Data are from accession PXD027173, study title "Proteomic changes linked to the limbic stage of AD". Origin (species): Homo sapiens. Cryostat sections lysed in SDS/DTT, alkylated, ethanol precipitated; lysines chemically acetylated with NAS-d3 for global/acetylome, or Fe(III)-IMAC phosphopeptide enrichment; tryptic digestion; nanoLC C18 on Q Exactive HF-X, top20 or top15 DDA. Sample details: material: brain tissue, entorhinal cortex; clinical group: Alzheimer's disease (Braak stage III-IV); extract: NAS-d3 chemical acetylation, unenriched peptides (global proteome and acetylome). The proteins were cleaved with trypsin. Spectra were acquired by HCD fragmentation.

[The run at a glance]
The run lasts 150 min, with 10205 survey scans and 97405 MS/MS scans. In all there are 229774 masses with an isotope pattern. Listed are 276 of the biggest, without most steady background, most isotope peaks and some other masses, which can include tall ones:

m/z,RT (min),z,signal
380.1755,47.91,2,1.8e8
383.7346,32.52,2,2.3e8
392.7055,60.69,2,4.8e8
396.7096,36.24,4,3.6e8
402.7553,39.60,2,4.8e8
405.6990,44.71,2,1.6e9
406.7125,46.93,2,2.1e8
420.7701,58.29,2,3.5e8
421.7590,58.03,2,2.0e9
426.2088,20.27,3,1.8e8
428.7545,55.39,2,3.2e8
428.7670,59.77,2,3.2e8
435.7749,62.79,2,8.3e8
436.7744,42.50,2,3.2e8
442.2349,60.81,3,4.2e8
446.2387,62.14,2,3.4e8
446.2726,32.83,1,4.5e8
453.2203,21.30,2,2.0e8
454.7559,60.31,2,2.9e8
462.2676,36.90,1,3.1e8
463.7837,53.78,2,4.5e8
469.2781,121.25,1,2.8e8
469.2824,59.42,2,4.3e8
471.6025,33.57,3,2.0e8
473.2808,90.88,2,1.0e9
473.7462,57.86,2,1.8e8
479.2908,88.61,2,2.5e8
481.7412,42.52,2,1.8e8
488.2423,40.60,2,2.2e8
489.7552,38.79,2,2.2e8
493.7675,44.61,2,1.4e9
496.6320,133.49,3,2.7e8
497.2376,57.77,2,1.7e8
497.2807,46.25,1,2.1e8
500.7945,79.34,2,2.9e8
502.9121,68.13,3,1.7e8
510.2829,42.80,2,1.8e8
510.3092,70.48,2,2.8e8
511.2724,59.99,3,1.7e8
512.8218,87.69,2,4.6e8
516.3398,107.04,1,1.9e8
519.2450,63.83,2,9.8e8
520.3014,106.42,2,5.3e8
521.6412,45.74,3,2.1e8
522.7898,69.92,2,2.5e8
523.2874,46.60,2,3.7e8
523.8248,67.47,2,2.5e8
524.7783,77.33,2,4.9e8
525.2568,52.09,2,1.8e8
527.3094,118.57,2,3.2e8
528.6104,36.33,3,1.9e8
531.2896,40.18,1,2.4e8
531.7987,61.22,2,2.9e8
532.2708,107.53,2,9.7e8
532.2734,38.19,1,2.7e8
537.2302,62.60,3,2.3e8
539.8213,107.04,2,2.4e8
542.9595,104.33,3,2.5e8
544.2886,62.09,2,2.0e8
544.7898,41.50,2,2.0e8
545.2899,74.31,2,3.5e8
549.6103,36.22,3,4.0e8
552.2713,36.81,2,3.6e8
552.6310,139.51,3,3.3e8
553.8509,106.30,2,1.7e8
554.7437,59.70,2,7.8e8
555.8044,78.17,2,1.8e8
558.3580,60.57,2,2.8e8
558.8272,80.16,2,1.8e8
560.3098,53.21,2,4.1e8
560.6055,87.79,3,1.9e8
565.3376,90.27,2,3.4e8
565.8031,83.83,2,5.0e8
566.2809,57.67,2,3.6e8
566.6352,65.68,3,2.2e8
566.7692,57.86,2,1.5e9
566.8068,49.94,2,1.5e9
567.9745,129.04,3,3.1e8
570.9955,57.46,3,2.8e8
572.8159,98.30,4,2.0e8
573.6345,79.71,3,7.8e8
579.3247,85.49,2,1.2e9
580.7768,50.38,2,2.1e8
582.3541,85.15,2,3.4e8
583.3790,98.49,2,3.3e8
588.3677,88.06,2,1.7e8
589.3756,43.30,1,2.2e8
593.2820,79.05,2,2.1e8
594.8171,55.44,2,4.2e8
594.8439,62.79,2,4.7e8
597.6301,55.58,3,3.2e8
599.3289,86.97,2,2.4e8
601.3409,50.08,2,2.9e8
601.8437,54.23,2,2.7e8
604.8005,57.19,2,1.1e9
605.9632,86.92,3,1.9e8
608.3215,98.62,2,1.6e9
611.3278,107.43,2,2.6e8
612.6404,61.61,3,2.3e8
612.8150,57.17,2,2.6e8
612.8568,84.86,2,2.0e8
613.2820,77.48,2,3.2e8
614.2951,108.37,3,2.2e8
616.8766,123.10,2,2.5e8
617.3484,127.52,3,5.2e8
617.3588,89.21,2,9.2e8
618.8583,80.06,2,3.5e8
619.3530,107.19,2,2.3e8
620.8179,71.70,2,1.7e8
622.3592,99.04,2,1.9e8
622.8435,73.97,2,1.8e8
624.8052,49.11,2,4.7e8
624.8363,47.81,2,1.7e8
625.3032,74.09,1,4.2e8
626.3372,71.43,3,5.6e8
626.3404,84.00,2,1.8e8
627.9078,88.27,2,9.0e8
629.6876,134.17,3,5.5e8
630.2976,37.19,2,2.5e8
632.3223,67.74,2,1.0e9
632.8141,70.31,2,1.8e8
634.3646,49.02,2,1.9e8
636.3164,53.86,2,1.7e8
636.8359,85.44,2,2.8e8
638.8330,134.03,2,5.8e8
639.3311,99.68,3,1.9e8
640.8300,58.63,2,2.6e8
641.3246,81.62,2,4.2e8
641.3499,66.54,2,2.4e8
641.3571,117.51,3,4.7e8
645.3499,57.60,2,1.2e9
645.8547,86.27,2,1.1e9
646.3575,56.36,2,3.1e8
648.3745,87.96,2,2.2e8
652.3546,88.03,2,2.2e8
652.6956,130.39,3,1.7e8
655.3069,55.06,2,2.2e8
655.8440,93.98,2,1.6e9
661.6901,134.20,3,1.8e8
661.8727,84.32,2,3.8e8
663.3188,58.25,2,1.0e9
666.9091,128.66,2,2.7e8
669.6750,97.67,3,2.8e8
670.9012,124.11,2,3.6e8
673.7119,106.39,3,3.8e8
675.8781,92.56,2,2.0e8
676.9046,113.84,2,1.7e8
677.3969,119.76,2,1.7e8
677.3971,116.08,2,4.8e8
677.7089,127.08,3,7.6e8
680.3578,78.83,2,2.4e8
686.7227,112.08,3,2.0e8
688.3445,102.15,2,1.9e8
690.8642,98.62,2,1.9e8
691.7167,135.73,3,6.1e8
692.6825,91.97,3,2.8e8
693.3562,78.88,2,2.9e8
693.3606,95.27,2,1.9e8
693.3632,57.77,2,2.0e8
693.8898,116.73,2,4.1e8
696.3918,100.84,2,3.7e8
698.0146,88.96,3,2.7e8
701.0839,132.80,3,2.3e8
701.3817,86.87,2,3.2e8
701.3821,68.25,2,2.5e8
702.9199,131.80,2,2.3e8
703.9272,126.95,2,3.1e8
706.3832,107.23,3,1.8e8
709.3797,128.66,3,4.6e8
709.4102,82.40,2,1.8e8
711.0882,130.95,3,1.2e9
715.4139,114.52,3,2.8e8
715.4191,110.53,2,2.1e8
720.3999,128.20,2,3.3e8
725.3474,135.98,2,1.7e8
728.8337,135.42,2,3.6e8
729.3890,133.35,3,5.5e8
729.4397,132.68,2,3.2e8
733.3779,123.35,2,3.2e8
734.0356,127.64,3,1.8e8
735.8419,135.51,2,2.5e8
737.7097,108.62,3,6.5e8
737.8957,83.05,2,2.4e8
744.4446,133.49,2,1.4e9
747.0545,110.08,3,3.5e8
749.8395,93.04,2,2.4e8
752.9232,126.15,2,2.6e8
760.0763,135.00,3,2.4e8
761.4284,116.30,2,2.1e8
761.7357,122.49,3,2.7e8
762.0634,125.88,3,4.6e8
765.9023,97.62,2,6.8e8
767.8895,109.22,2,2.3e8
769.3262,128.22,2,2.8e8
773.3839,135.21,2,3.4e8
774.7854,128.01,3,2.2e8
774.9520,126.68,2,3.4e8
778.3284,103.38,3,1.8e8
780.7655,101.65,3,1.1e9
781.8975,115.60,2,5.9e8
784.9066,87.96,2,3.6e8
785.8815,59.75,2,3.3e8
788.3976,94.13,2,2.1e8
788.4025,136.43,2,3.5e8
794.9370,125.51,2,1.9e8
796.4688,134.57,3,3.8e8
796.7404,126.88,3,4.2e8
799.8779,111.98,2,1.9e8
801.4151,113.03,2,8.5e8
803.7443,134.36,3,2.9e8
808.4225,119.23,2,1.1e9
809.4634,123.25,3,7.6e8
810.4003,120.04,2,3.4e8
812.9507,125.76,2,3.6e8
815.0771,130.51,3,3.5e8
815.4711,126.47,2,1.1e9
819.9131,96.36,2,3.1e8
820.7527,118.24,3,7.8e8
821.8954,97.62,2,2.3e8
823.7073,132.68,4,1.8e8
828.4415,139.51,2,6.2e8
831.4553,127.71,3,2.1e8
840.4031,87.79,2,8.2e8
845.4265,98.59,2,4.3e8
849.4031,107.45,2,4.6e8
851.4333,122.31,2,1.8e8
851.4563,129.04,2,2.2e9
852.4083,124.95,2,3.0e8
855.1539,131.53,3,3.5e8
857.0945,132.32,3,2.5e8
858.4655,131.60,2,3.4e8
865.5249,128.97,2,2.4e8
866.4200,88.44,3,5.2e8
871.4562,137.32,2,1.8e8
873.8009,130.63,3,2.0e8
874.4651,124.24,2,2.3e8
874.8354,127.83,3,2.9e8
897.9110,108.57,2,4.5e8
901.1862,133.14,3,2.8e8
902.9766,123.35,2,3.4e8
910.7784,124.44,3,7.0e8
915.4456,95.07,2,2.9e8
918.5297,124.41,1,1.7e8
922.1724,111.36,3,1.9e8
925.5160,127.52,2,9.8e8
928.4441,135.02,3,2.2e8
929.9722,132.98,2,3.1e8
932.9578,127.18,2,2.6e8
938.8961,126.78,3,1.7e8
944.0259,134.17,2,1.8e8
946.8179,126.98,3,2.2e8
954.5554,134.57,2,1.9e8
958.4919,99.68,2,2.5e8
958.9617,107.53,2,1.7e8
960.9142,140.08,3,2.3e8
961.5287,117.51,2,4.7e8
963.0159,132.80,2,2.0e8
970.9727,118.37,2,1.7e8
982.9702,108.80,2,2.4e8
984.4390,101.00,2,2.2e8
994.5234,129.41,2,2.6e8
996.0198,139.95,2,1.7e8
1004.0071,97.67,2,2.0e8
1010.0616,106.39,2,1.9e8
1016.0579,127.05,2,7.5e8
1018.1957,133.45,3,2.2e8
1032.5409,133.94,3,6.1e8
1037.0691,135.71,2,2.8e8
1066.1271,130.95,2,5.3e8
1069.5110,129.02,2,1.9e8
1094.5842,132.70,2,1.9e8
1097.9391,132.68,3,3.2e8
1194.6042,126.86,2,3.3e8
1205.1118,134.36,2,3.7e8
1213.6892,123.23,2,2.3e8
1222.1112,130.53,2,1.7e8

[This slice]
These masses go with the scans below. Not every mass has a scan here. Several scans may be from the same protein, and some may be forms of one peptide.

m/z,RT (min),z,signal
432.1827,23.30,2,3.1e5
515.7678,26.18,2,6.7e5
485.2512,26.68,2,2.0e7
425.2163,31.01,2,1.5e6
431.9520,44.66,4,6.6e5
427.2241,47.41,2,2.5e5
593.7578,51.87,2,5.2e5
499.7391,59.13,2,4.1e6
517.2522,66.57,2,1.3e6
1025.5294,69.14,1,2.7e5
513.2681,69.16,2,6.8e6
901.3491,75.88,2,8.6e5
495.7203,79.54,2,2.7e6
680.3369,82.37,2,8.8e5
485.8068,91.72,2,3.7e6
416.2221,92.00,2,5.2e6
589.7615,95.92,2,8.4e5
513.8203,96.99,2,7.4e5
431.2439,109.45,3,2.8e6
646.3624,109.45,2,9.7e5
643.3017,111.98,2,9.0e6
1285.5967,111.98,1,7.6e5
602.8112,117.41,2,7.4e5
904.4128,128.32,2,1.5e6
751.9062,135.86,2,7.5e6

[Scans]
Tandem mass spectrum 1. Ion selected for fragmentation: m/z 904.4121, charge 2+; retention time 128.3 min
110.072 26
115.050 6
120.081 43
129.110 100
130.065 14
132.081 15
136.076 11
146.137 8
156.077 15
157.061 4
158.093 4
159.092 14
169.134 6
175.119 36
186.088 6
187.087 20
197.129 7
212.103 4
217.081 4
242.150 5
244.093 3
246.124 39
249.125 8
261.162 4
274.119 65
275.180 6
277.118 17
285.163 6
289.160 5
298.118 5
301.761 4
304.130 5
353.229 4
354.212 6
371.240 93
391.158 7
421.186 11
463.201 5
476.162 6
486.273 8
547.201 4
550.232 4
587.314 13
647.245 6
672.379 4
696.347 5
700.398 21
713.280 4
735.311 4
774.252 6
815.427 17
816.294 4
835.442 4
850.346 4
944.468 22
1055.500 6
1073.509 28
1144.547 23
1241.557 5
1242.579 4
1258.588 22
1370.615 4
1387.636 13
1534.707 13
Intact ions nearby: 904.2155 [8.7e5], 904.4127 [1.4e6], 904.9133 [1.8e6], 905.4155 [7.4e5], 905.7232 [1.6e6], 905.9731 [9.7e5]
Labelled peaks:
175.119,y1 +R
371.240,y3 +PV
486.273,y4 +D
587.314,y5 +T
700.398,y6 +L
815.427,y7 +D
944.468,y8 +E
1073.509,y9 +E
1144.547,y10 +A
1258.588,y11 +N
1387.636,y12 +E
1534.707,y13 +F
274.119,b2 +SW
421.186,b3 +F
550.232,b4 +E
735.311,b6 +NA
158.093,y1-NH3
353.229,y3-H2O
354.212,y3-NH3
1055.500,y9-H2O
1241.557,y11-NH3
1370.615,y12-NH3
647.245,b5-NH3
246.124,a2
169.134,internal PV-CO
186.088,internal NA
197.129,internal PV
217.081,internal TD
244.093,internal EN
249.125,internal FE-CO
277.118,internal FE
391.158,internal FEN
463.201,internal WFE
120.081,imm(F)
159.092,imm(W)
Call: SWFENAEEDLTDPVR
Est. probability: 0.99

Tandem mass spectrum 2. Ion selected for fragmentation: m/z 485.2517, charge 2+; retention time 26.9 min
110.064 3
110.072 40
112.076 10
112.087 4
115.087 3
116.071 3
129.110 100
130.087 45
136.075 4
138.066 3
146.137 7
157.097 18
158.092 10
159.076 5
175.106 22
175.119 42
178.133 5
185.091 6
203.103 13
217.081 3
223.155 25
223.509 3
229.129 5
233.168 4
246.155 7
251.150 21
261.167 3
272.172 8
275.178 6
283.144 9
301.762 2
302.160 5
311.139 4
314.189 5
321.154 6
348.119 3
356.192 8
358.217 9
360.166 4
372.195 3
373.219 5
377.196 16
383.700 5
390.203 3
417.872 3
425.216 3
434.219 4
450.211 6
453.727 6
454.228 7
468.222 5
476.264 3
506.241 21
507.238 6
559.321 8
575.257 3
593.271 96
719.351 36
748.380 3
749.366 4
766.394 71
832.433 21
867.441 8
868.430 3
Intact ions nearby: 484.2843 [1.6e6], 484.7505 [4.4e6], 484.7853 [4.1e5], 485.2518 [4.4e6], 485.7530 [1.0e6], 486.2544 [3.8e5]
Labelled peaks:
175.119,y1 +R
373.219,y3 +PT
559.321,y5 +SV
719.351,y6 +C[Carbamidomethyl]
832.433,y7 +L
251.150,b2 +HL
158.092,y1-NH3
356.192,y3-NH3
223.155,a2
110.072,imm(H)
112.087,imm(R-NH3)
Call: HLC[Carbamidomethyl]SVPTR
Est. probability: 0.99

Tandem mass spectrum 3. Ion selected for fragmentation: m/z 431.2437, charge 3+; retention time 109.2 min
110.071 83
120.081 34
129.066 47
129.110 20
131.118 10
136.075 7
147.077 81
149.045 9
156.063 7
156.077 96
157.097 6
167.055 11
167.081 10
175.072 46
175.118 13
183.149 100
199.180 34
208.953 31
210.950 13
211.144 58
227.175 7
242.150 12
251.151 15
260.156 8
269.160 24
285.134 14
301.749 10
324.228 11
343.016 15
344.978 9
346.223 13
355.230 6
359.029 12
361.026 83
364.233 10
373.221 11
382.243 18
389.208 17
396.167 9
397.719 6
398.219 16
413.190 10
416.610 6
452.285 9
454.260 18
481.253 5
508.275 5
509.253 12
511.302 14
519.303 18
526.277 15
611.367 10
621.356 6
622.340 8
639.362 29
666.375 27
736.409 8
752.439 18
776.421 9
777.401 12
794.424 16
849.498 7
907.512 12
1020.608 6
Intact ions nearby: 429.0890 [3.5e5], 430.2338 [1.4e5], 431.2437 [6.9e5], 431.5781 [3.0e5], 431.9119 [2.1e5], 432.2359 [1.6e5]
Labelled peaks:
156.077,y1 +H
269.160,y2 +L
382.243,y3 +L
519.303,y4 +H
260.156,y4^2
666.375,y5 +F
794.424,y6 +Q
397.719,y6^2
907.512,y7 +I
454.260,y7^2
1020.608,y8 +L
373.221,y9^3 +P
175.072,b2 +SS
251.151,y2-H2O
364.233,y3-H2O
777.401,y6-NH3
389.208,y6-NH3^2
147.077,a2
324.228,internal PLI
398.219,internal FHL
413.190,internal QFH
452.285,internal PLIQ
511.302,internal FHLL
526.277,internal IQFH
736.409,internal PLIQFH
110.071,imm(H)
120.081,imm(F)
Call: SSPLIQFHLLH
Est. probability: 0.99

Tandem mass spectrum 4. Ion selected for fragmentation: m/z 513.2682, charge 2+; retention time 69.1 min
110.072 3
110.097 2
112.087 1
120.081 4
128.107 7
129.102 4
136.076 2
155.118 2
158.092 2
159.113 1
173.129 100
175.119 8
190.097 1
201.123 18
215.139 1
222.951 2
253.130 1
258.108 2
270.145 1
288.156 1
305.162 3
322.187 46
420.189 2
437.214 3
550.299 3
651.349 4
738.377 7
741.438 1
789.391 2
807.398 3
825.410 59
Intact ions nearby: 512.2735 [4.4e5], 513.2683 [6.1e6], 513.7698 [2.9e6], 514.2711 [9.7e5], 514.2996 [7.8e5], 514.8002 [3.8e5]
Labelled peaks:
175.119,y1 +R
322.187,y2 +F
437.214,y3 +D
550.299,y4 +L
651.349,y5 +T
738.377,y6 +S
825.410,y7 +S
201.123,b2 +TV
288.156,b3 +S
158.092,y1-NH3
305.162,y2-NH3
420.189,y3-NH3
807.398,y7-H2O
270.145,b3-H2O
173.129,a2
215.139,internal TL
112.087,imm(R-NH3)
120.081,imm(F)
Call: TVSSTLDFR
Est. probability: 0.99

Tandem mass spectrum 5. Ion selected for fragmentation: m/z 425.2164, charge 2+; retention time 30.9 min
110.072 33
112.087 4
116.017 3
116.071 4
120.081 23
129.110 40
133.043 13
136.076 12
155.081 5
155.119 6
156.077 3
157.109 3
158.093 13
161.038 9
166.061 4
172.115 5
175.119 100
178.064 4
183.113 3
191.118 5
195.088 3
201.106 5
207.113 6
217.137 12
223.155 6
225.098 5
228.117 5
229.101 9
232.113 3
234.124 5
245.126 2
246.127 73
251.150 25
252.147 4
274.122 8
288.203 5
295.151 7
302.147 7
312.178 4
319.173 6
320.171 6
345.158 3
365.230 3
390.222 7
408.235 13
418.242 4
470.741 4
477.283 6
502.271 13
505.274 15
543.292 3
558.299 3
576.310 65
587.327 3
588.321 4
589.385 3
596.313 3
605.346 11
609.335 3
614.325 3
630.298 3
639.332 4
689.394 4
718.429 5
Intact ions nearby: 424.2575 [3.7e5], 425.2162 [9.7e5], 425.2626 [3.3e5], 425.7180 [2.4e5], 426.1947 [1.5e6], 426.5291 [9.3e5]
Labelled peaks:
175.119,y1 +R
319.173,y3 +GS
418.242,y4 +V
505.274,y5 +S
576.310,y6 +A
689.394,y7 +I
274.122,b2 +C[Carbamidomethyl]I
345.158,b3 +A
157.109,y1-H2O
158.093,y1-NH3
245.126,y2-NH3
302.147,y3-NH3
558.299,y6-H2O
133.043,a1
246.127,a2
112.087,imm(R-NH3)
Call: C[Carbamidomethyl]IASVGSR
Est. probability: 0.99

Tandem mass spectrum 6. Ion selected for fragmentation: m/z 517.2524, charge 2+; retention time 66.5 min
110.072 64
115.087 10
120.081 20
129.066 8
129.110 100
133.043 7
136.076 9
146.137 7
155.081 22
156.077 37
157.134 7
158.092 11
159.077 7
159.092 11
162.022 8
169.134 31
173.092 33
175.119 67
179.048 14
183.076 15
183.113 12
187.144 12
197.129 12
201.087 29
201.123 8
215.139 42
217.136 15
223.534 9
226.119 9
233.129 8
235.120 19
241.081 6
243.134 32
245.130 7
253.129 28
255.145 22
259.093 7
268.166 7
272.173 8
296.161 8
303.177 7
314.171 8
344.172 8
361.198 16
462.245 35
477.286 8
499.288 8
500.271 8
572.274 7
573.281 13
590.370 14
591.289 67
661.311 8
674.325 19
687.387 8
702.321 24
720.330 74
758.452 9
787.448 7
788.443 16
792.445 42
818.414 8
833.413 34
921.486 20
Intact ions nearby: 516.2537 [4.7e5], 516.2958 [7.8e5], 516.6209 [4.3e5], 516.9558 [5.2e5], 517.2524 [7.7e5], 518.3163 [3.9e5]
Labelled peaks:
175.119,y1 +R
361.198,y2 +W
462.245,y3 +T
591.289,y4 +E
720.330,y5 +E
833.413,y6 +L
201.087,b2 +EA
314.171,b3 +L
158.092,y1-NH3
344.172,y2-NH3
573.281,y4-H2O
702.321,y5-H2O
183.076,b2-H2O
296.161,b3-H2O
173.092,a2
159.092,imm(W)
Call: EALEETWR
Est. probability: 0.99

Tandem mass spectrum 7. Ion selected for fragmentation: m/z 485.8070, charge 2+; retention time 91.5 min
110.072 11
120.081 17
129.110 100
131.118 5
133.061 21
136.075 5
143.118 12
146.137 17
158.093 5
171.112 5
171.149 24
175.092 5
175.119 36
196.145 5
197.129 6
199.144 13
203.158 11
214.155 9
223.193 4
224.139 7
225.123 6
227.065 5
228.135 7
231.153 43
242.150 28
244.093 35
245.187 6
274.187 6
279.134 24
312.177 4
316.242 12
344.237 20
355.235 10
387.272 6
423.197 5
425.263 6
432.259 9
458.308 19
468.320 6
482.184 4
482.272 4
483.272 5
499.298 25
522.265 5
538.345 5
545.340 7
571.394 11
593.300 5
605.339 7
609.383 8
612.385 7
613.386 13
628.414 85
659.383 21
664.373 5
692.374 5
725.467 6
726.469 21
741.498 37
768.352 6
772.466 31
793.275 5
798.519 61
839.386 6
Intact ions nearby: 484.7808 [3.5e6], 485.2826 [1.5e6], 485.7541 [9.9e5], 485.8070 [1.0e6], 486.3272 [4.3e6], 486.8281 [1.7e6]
Labelled peaks:
175.119,y1 +R
432.259,y4 +SGL
545.340,y5 +I
659.383,y6 +N
772.466,y7 +I
199.144,b2 +VV
158.093,y1-NH3
171.149,a2
Call: VVINISGLR
Est. probability: 0.85

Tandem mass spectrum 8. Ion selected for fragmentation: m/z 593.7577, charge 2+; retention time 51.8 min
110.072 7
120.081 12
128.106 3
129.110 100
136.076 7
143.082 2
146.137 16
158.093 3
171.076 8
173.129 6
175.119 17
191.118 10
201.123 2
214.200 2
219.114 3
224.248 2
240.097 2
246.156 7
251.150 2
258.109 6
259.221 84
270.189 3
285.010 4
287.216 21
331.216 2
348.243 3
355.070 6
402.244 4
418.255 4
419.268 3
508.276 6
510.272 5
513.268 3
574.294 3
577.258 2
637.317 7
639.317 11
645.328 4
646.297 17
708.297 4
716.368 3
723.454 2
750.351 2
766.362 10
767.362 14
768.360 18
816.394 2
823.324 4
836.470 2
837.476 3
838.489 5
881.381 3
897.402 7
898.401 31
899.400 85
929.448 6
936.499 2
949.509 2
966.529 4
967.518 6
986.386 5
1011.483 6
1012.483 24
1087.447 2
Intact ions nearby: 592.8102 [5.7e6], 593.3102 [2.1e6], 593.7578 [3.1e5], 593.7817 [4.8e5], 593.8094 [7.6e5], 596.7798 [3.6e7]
Labelled peaks:
175.119,y1 +R
577.258,y5
708.297,y6 +M
823.324,y7 +D
986.386,y8 +Y
1087.447,y9 +T
201.123,b2 +VT
158.093,y1-NH3
173.129,a2
136.076,imm(Y)
Call: VTYDMTEGDR
Est. probability: 0.90

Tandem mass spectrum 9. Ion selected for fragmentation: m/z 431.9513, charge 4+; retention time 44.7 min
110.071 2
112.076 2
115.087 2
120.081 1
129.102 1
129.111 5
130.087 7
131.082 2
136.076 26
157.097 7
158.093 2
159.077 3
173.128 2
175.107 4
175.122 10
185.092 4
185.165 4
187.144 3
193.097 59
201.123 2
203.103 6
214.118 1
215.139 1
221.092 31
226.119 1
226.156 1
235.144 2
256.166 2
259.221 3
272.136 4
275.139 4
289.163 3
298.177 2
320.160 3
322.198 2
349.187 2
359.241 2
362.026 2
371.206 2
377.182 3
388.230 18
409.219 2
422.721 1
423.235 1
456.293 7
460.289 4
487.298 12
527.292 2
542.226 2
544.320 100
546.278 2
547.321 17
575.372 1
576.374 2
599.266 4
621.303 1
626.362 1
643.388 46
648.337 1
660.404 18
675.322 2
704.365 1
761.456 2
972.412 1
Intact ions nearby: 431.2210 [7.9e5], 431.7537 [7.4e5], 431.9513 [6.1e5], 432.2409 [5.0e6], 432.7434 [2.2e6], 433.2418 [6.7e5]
Labelled peaks:
175.122,y1 +R
409.219,y3 +FS
546.278,y4 +H
675.322,y5 +E
972.412,y7 +C[Carbamidomethyl]H
599.266,y9^2 +PQ
158.093,y1-NH3
542.226,y8-NH3^2
185.165,a2
110.071,imm(H)
120.081,imm(F)
Call: LVEDAPQC[Carbamidomethyl]HEHFSR
Est. probability: 0.90
Another precursor seems to contribute: GYVGVVNR [z=2] - b2 221.092, y2 289.163, b3 320.160, b4 377.182, y3 388.230, y4 487.298, y5 544.320, y6 643.388

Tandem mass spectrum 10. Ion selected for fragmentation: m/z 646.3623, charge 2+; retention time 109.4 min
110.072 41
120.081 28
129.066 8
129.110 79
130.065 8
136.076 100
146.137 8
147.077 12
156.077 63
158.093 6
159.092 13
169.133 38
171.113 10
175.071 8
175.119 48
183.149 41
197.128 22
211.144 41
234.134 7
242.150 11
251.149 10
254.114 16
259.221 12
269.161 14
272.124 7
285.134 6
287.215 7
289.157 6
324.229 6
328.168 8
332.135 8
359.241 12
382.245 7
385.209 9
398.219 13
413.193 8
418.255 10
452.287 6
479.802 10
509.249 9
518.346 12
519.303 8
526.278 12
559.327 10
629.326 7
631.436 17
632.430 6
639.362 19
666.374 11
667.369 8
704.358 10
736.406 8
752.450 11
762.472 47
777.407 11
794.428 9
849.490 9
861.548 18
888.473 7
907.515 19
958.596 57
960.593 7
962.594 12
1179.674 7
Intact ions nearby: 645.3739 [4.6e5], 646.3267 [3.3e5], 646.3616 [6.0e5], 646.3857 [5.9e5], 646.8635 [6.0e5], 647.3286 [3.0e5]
The same neutral mass as scan 3, at another charge and at about the same time. The peaks in common include scan 3's b2, y1, y2, y3, y4, y5, y6 and y7.
Labelled peaks:
156.077,y1 +H
269.161,y2 +L
382.245,y3 +L
519.303,y4 +H
666.374,y5 +F
794.428,y6 +Q
907.515,y7 +I
559.327,y9^2 +PL
175.071,b2 +SS
272.124,b3 +P
385.209,b4 +L
251.149,y2-H2O
777.407,y6-NH3
254.114,b3-H2O
147.077,a2
324.229,internal PLI
398.219,internal FHL
413.193,internal QFH
452.287,internal PLIQ
526.278,internal IQFH
110.072,imm(H)
120.081,imm(F)
Call: SSPLIQFHLLH
Est. probability: 0.99

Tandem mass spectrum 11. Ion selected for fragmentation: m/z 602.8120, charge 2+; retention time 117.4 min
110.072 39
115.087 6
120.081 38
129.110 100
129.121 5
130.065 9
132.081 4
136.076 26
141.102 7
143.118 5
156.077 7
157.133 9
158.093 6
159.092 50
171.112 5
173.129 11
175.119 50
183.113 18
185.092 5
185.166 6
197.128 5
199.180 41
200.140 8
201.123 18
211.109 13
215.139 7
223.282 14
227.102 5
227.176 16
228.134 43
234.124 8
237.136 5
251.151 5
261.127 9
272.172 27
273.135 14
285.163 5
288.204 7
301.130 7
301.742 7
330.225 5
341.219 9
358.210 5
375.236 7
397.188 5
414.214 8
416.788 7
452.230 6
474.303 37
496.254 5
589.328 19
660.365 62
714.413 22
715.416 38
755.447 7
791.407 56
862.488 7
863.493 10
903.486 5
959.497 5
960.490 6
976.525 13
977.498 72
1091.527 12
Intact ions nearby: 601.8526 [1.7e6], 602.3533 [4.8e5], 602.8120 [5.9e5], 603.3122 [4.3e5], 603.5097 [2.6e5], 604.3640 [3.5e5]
Labelled peaks:
175.119,y1 +R
288.204,y2 +L
375.236,y3 +S
474.303,y4 +V
589.328,y5 +D
660.365,y6 +A
791.407,y7 +M
977.498,y8 +W
1091.527,y9 +N
228.134,b2 +IN
414.214,b3 +W
158.093,y1-NH3
358.210,y3-NH3
211.109,b2-NH3
397.188,b3-NH3
200.140,a2
173.129,internal SL-CO
183.113,internal SL-H2O
201.123,internal SL
273.135,internal NW-CO
301.130,internal NW
159.092,imm(W)
Call: INWMADVSLR
Est. probability: 0.99

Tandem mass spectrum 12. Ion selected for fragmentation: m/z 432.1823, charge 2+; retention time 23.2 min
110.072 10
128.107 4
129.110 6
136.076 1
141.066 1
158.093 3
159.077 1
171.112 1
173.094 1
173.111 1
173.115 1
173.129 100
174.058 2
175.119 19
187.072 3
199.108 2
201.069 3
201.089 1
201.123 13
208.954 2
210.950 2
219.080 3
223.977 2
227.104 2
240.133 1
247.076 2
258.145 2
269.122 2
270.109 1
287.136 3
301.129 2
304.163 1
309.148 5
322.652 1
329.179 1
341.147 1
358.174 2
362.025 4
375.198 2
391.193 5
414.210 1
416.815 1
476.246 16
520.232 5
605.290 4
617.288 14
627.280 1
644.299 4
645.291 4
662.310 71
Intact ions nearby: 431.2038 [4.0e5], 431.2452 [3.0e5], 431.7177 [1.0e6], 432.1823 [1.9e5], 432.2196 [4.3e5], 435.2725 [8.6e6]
Labelled peaks:
175.119,y1 +R
304.163,y2 +E
391.193,y3 +S
520.232,y4 +E
617.288,y5 +P
309.148,y5^2
247.076,b2 +MD
158.093,y1-NH3
287.136,y2-NH3
219.080,a2
Call: MDPESER
Est. probability: 0.99

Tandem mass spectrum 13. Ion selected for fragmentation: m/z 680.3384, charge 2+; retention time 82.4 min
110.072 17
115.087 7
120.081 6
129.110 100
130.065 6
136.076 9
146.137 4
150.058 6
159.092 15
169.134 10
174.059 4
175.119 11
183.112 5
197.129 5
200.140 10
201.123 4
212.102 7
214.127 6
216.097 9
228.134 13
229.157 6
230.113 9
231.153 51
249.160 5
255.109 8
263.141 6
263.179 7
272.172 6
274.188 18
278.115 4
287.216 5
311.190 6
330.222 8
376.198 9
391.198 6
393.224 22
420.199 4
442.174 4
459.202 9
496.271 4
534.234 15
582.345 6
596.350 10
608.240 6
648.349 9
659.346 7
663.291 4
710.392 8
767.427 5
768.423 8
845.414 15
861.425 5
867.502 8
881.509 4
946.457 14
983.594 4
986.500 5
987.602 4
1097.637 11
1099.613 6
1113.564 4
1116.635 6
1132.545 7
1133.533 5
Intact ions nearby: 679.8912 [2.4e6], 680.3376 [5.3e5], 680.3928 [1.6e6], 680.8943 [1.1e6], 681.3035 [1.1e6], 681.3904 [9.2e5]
Labelled peaks:
175.119,y1 +R
274.188,y2 +V
659.346,y6
845.414,y8 +GE
946.457,y9 +T
1132.545,y10 +W
228.134,b2 +IN
200.140,a2
159.092,imm(W)
Call: INWTGEGVNDVR
Est. probability: 0.99

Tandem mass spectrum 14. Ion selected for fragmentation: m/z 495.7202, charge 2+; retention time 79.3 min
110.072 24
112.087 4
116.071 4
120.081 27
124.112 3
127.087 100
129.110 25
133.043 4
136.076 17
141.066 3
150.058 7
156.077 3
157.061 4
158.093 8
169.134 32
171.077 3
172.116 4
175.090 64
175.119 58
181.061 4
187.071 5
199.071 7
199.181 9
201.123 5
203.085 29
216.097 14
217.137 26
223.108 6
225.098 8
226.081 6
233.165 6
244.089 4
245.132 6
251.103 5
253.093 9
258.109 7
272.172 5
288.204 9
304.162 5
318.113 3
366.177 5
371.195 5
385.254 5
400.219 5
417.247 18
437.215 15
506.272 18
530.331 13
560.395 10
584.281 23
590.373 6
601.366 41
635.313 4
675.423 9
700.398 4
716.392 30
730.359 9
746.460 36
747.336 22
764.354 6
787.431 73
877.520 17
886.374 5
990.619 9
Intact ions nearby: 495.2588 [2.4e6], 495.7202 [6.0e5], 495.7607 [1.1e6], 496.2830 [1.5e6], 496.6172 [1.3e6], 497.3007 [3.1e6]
Labelled peaks:
175.119,y1 +R
437.215,y3 +FD
584.281,y4 +F
747.336,y5 +Y
244.089,b2 +NE
158.093,y1-NH3
226.081,b2-H2O
216.097,a2
112.087,imm(R-NH3)
120.081,imm(F)
136.076,imm(Y)
Call: NEYFFDR
Est. probability: 0.95

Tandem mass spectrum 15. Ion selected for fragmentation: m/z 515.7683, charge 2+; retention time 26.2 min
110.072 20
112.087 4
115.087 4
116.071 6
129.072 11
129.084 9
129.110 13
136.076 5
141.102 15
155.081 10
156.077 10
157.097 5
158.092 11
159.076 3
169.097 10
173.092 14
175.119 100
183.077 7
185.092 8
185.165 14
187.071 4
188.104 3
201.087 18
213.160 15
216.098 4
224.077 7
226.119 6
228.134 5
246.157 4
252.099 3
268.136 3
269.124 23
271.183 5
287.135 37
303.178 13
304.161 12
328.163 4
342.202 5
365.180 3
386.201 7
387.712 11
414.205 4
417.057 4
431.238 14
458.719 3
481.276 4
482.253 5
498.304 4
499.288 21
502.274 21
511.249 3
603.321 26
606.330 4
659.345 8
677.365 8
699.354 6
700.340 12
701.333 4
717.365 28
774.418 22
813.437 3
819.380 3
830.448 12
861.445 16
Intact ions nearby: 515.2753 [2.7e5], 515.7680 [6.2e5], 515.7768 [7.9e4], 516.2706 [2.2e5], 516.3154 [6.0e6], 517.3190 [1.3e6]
Labelled peaks:
175.119,y1 +R
246.157,y2 +A
303.178,y3 +G
431.238,y4 +Q
502.274,y5 +A
603.321,y6 +T
717.365,y7 +N
830.448,y8 +L
201.087,b2 +EA
158.092,y1-NH3
699.354,y7-H2O
700.340,y7-NH3
183.077,b2-H2O
511.249,b5-H2O
173.092,a2
188.104,internal NT-CO
216.098,internal NT
228.134,internal LN
269.124,internal NTA-H2O
287.135,internal NTA
328.163,internal AQGA
112.087,imm(R-NH3)
Call: EALNTAQGAR
Est. probability: 0.99

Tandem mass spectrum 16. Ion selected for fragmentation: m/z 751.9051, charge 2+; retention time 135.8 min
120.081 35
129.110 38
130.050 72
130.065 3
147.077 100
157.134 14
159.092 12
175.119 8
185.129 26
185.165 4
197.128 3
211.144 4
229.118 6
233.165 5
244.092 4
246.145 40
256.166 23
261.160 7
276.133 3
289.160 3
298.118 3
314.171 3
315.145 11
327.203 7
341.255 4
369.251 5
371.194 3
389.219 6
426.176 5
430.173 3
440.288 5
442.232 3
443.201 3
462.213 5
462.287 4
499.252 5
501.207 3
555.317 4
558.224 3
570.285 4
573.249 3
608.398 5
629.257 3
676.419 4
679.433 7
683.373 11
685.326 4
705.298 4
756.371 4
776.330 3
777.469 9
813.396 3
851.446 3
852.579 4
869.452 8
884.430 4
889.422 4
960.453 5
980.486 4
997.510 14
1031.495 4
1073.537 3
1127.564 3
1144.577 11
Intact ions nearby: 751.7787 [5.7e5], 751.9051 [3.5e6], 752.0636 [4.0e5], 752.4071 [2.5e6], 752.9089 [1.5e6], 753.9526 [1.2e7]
Labelled peaks:
147.077,y1 +Q
246.145,y2 +V
185.129,b2 +LA
256.166,b3 +A
369.251,b4 +L
440.288,b5 +A
555.317,b6 +D
683.373,b7 +Q
869.452,b8 +W
997.510,b9 +Q
1144.577,b10 +F
130.050,y1-NH3
229.118,y2-NH3
851.446,b8-H2O
980.486,b9-NH3
157.134,a2
341.255,a4
233.165,internal FL-CO
244.092,internal DQ
261.160,internal FL
276.133,internal QF
315.145,internal QW
327.203,internal AALA
371.194,internal ALAD
389.219,internal QFL
430.173,internal DQW
443.201,internal QWQ
462.213,internal WQF
501.207,internal ADQW
120.081,imm(F)
159.092,imm(W)
Call: LAALADQWQFLVQ
Est. probability: 0.99

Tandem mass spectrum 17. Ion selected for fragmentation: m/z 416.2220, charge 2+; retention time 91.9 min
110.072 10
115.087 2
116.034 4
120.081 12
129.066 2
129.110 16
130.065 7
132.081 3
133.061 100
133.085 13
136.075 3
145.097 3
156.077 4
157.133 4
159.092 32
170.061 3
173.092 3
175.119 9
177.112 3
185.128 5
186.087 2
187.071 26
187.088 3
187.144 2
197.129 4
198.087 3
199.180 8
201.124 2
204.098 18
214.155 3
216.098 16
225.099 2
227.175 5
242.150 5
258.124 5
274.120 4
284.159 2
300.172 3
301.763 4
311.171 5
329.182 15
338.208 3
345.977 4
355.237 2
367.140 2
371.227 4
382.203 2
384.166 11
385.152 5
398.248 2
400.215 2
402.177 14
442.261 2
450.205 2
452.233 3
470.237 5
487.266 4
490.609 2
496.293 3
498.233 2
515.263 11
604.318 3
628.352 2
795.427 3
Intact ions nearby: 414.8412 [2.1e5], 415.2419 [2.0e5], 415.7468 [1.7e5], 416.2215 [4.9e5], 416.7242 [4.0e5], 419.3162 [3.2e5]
Labelled peaks:
133.061,y1 +N
204.098,y2 +A
274.120,b2 +WS
402.177,b3 +Q
515.263,b4 +L
628.352,b5 +L
116.034,y1-NH3
186.087,y2-H2O
187.071,y2-NH3
384.166,b3-H2O
385.152,b3-NH3
498.233,b4-NH3
487.266,a4
157.133,internal LA-CO
185.128,internal LA
198.087,internal SQ-H2O
199.180,internal LL-CO
214.155,internal QL-CO
216.098,internal SQ
227.175,internal LL
242.150,internal QL
311.171,internal SQL-H2O
329.182,internal SQL
355.237,internal QLL
159.092,imm(W)
Call: WSQLLAN
Est. probability: 0.98

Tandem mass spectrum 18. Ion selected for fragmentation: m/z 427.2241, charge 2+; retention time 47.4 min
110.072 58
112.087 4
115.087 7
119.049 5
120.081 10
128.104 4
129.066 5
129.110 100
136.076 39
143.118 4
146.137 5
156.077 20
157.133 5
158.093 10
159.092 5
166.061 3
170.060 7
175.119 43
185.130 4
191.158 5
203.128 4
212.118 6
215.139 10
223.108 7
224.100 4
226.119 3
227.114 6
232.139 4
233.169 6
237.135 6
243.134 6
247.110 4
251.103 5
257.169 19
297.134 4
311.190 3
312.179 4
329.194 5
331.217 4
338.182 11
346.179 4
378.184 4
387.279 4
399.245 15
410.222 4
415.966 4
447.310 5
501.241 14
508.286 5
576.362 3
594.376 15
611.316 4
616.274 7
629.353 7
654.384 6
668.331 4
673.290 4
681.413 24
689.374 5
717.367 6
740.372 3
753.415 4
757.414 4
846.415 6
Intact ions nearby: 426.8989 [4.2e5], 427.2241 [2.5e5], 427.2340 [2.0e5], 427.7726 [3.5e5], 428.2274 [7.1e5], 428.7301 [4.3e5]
Labelled peaks:
156.077,y1 +H
227.114,y2 +A
611.316,y6
243.134,b2 +LE
215.139,a2
110.072,imm(H)
Call: LEAELAAH
Est. probability: 0.40

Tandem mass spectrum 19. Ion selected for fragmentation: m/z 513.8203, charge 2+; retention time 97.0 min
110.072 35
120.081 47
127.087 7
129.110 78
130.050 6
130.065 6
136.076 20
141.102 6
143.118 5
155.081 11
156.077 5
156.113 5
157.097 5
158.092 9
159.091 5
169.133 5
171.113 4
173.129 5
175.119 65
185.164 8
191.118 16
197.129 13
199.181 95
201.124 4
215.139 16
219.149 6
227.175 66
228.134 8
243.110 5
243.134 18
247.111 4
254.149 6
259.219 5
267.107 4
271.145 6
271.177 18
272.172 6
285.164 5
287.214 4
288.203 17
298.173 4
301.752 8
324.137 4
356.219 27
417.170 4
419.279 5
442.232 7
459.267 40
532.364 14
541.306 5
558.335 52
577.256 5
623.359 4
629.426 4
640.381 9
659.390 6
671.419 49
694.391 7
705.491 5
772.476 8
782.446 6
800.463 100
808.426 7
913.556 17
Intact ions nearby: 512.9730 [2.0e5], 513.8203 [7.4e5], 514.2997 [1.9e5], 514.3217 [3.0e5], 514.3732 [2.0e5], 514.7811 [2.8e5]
Labelled peaks:
175.119,y1 +R
288.203,y2 +I
459.267,y4 +GN
558.335,y5 +V
671.419,y6 +I
800.463,y7 +E
227.175,b2 +IL
356.219,b3 +E
158.092,y1-NH3
271.177,y2-NH3
541.306,y5-NH3
782.446,y7-H2O
199.181,a2
157.097,internal VG
215.139,internal LE-CO
228.134,internal NI
243.134,internal LE
Call: ILEIVGNIR
Est. probability: 0.98

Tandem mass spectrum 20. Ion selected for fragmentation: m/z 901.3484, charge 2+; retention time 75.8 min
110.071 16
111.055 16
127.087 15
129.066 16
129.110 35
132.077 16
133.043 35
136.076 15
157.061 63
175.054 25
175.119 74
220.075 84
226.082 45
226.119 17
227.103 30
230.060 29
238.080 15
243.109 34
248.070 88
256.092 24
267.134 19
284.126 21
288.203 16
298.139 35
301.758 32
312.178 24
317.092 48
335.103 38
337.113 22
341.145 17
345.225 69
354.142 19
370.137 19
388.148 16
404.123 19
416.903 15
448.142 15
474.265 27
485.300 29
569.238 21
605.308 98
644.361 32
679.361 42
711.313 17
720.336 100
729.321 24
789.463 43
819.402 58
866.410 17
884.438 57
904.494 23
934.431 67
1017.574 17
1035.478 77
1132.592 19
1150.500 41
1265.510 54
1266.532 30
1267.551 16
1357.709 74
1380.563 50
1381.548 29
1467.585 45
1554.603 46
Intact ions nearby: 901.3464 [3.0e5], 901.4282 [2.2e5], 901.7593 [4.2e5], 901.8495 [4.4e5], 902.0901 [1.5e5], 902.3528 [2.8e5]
Labelled peaks:
175.119,y1 +R
288.203,y2 +L
345.225,y3 +G
474.265,y4 +E
605.308,y5 +M
720.336,y6 +D
819.402,y7 +V
934.431,y8 +D
1035.478,y9 +T
1150.500,y10 +D
1380.563,y12 +DD
1467.585,y13 +S
248.070,b2 +C[Carbamidomethyl]S
335.103,b3 +S
230.060,b2-H2O
317.092,b3-H2O
404.123,b4-H2O
133.043,a1
220.075,a2
Call: C[Carbamidomethyl]SSSDDDTDVDMEGLR
Est. probability: 0.99

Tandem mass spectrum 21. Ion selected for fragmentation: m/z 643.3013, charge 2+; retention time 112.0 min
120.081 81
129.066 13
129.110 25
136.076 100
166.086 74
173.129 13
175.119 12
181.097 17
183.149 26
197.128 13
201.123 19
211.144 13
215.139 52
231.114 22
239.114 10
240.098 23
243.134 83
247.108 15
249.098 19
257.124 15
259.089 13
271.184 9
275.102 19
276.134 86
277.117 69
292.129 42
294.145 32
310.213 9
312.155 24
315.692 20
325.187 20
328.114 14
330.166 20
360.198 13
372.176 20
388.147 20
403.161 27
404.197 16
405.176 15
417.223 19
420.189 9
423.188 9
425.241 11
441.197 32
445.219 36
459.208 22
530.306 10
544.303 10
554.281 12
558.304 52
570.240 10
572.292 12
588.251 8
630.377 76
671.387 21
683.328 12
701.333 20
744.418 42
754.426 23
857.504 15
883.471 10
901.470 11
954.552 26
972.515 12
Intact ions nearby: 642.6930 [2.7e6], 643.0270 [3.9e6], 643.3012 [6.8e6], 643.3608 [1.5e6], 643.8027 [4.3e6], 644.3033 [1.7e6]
Labelled peaks:
166.086,y1 +F
294.145,y2 +Q
243.134,b2 +LE
372.176,b3 +E
459.208,b4 +S
572.292,b5 +L
701.333,b6 +E
276.134,y2-H2O
277.117,y2-NH3
405.176,y3-NH3
441.197,b4-H2O
554.281,b5-H2O
683.328,b6-H2O
215.139,a2
312.155,internal ESL-H2O
330.166,internal ESL
420.189,internal YQQ
120.081,imm(F)
136.076,imm(Y)
Call: LEESLEYQQF
Est. probability: 0.99

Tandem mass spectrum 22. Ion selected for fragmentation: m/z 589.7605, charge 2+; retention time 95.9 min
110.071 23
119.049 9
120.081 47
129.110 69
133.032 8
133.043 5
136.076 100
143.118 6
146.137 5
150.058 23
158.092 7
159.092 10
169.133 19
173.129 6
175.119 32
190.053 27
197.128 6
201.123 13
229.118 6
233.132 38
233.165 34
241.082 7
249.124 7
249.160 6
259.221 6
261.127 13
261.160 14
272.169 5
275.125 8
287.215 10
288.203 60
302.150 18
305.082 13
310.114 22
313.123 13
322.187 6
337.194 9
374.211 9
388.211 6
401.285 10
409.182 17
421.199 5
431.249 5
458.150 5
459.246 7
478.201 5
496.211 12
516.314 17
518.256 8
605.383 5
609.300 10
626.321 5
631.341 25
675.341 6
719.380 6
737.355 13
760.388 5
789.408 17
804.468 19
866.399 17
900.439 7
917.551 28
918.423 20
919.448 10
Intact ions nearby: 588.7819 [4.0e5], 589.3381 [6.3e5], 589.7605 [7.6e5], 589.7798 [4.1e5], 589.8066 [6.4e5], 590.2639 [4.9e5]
Labelled peaks:
150.058,y1 +M
313.123,y2 +Y
310.114,b3 +DGH
409.182,b4 +V
496.211,b5 +S
609.300,b6 +L
737.355,b7 +Q
866.399,b8 +E
478.201,b5-H2O
110.071,imm(H)
136.076,imm(Y)
Call: DGHVSLQEYM
Est. probability: 0.99

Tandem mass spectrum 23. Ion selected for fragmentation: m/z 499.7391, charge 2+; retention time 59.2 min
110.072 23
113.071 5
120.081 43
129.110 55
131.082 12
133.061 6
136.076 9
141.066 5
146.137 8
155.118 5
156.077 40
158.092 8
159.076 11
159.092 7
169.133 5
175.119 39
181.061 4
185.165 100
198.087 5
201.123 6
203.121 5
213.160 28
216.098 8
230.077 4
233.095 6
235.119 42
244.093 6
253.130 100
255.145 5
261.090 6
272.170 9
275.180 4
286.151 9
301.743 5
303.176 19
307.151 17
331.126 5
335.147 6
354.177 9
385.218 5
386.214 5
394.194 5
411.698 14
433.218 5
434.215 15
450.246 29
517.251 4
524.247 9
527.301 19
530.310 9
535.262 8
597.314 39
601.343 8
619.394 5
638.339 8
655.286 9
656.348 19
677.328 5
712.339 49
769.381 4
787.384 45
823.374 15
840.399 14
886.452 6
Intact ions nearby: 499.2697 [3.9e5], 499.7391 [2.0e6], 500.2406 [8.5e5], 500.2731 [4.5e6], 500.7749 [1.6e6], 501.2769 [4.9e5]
Labelled peaks:
175.119,y1 +R
303.176,y2 +Q
450.246,y3 +F
597.314,y4 +F
712.339,y5 +D
840.399,y6 +Q
159.076,b2 +AS
158.092,y1-NH3
286.151,y2-NH3
433.218,y3-NH3
823.374,y6-NH3
411.698,y6-H2O^2
141.066,b2-H2O
131.082,a2
331.126,internal SQD
120.081,imm(F)
Call: ASQDFFQR
Est. probability: 0.99

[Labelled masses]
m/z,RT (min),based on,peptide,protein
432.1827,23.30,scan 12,MDPESER,PBXIP1
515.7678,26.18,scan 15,EALNTAQGAR,TMEM65
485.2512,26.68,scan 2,HLC[Carbamidomethyl]SVPTR,AP2A2
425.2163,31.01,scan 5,C[Carbamidomethyl]IASVGSR,AP2A2
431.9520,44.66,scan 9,LVEDAPQC[Carbamidomethyl]HEHFSR,CARNS1
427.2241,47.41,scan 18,LEAELAAH (only a guess),"SPTAN1, if the peptide is right"
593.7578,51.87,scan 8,VTYDMTEGDR,PCDH19
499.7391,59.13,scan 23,ASQDFFQR,AP2A2
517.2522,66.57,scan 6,EALEETWR,SPTAN1
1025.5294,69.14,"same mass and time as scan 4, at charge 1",TVSSTLDFR,CADM2
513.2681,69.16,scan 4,TVSSTLDFR,CADM2
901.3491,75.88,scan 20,C[Carbamidomethyl]SSSDDDTDVDMEGLR,PBXIP1
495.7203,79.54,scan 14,NEYFFDR,KCNA2 (or a close relative)
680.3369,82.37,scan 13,INWTGEGVNDVR,DBNL
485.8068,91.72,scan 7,VVINISGLR,KCNA2 (or a close relative)
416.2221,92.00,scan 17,WSQLLAN,SPTAN1
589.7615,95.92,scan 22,DGHVSLQEYM,SPTAN1
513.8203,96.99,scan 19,ILEIVGNIR,CCDC22
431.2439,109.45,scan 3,SSPLIQFHLLH,AP2A2
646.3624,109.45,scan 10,SSPLIQFHLLH,AP2A2
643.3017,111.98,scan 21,LEESLEYQQF,SPTAN1
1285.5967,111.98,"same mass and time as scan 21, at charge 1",LEESLEYQQF,SPTAN1
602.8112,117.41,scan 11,INWMADVSLR,MLYCD
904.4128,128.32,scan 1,SWFENAEEDLTDPVR,SPTAN1
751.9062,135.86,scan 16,LAALADQWQFLVQ,SPTAN1

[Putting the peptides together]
- Scans 1, 6, 16, 17, 21 and 22: 6 peptides of Spectrin alpha chain, non-erythrocytic 1 (SPTAN1, Q13813). These scans cover residues 1633-1645, 1866-1875, 2065-2071, 2105-2119, 2173-2180 and 2383-2392 of its 2472 residues. Scan 18 may belong here too.
- Scans 2, 3, 5, 10 and 23: 4 peptides of AP-2 complex subunit alpha-2 (AP2A2, O94973). These scans cover residues 134-141, 516-526, 530-537 and 833-840 of its 939 residues.
- Scans 7 and 14: 2 peptides of Potassium voltage-gated channel subfamily A member 2 (KCNA2, P16389). These scans cover residues 35-43 and 74-80 of its 499 residues. Each could also come from a close relative.
- Scans 12 and 20: 2 peptides of Pre-B-cell leukemia transcription factor-interacting protein 1 (PBXIP1, Q96AQ6). These scans cover residues 30-36 and 145-160 of its 731 residues.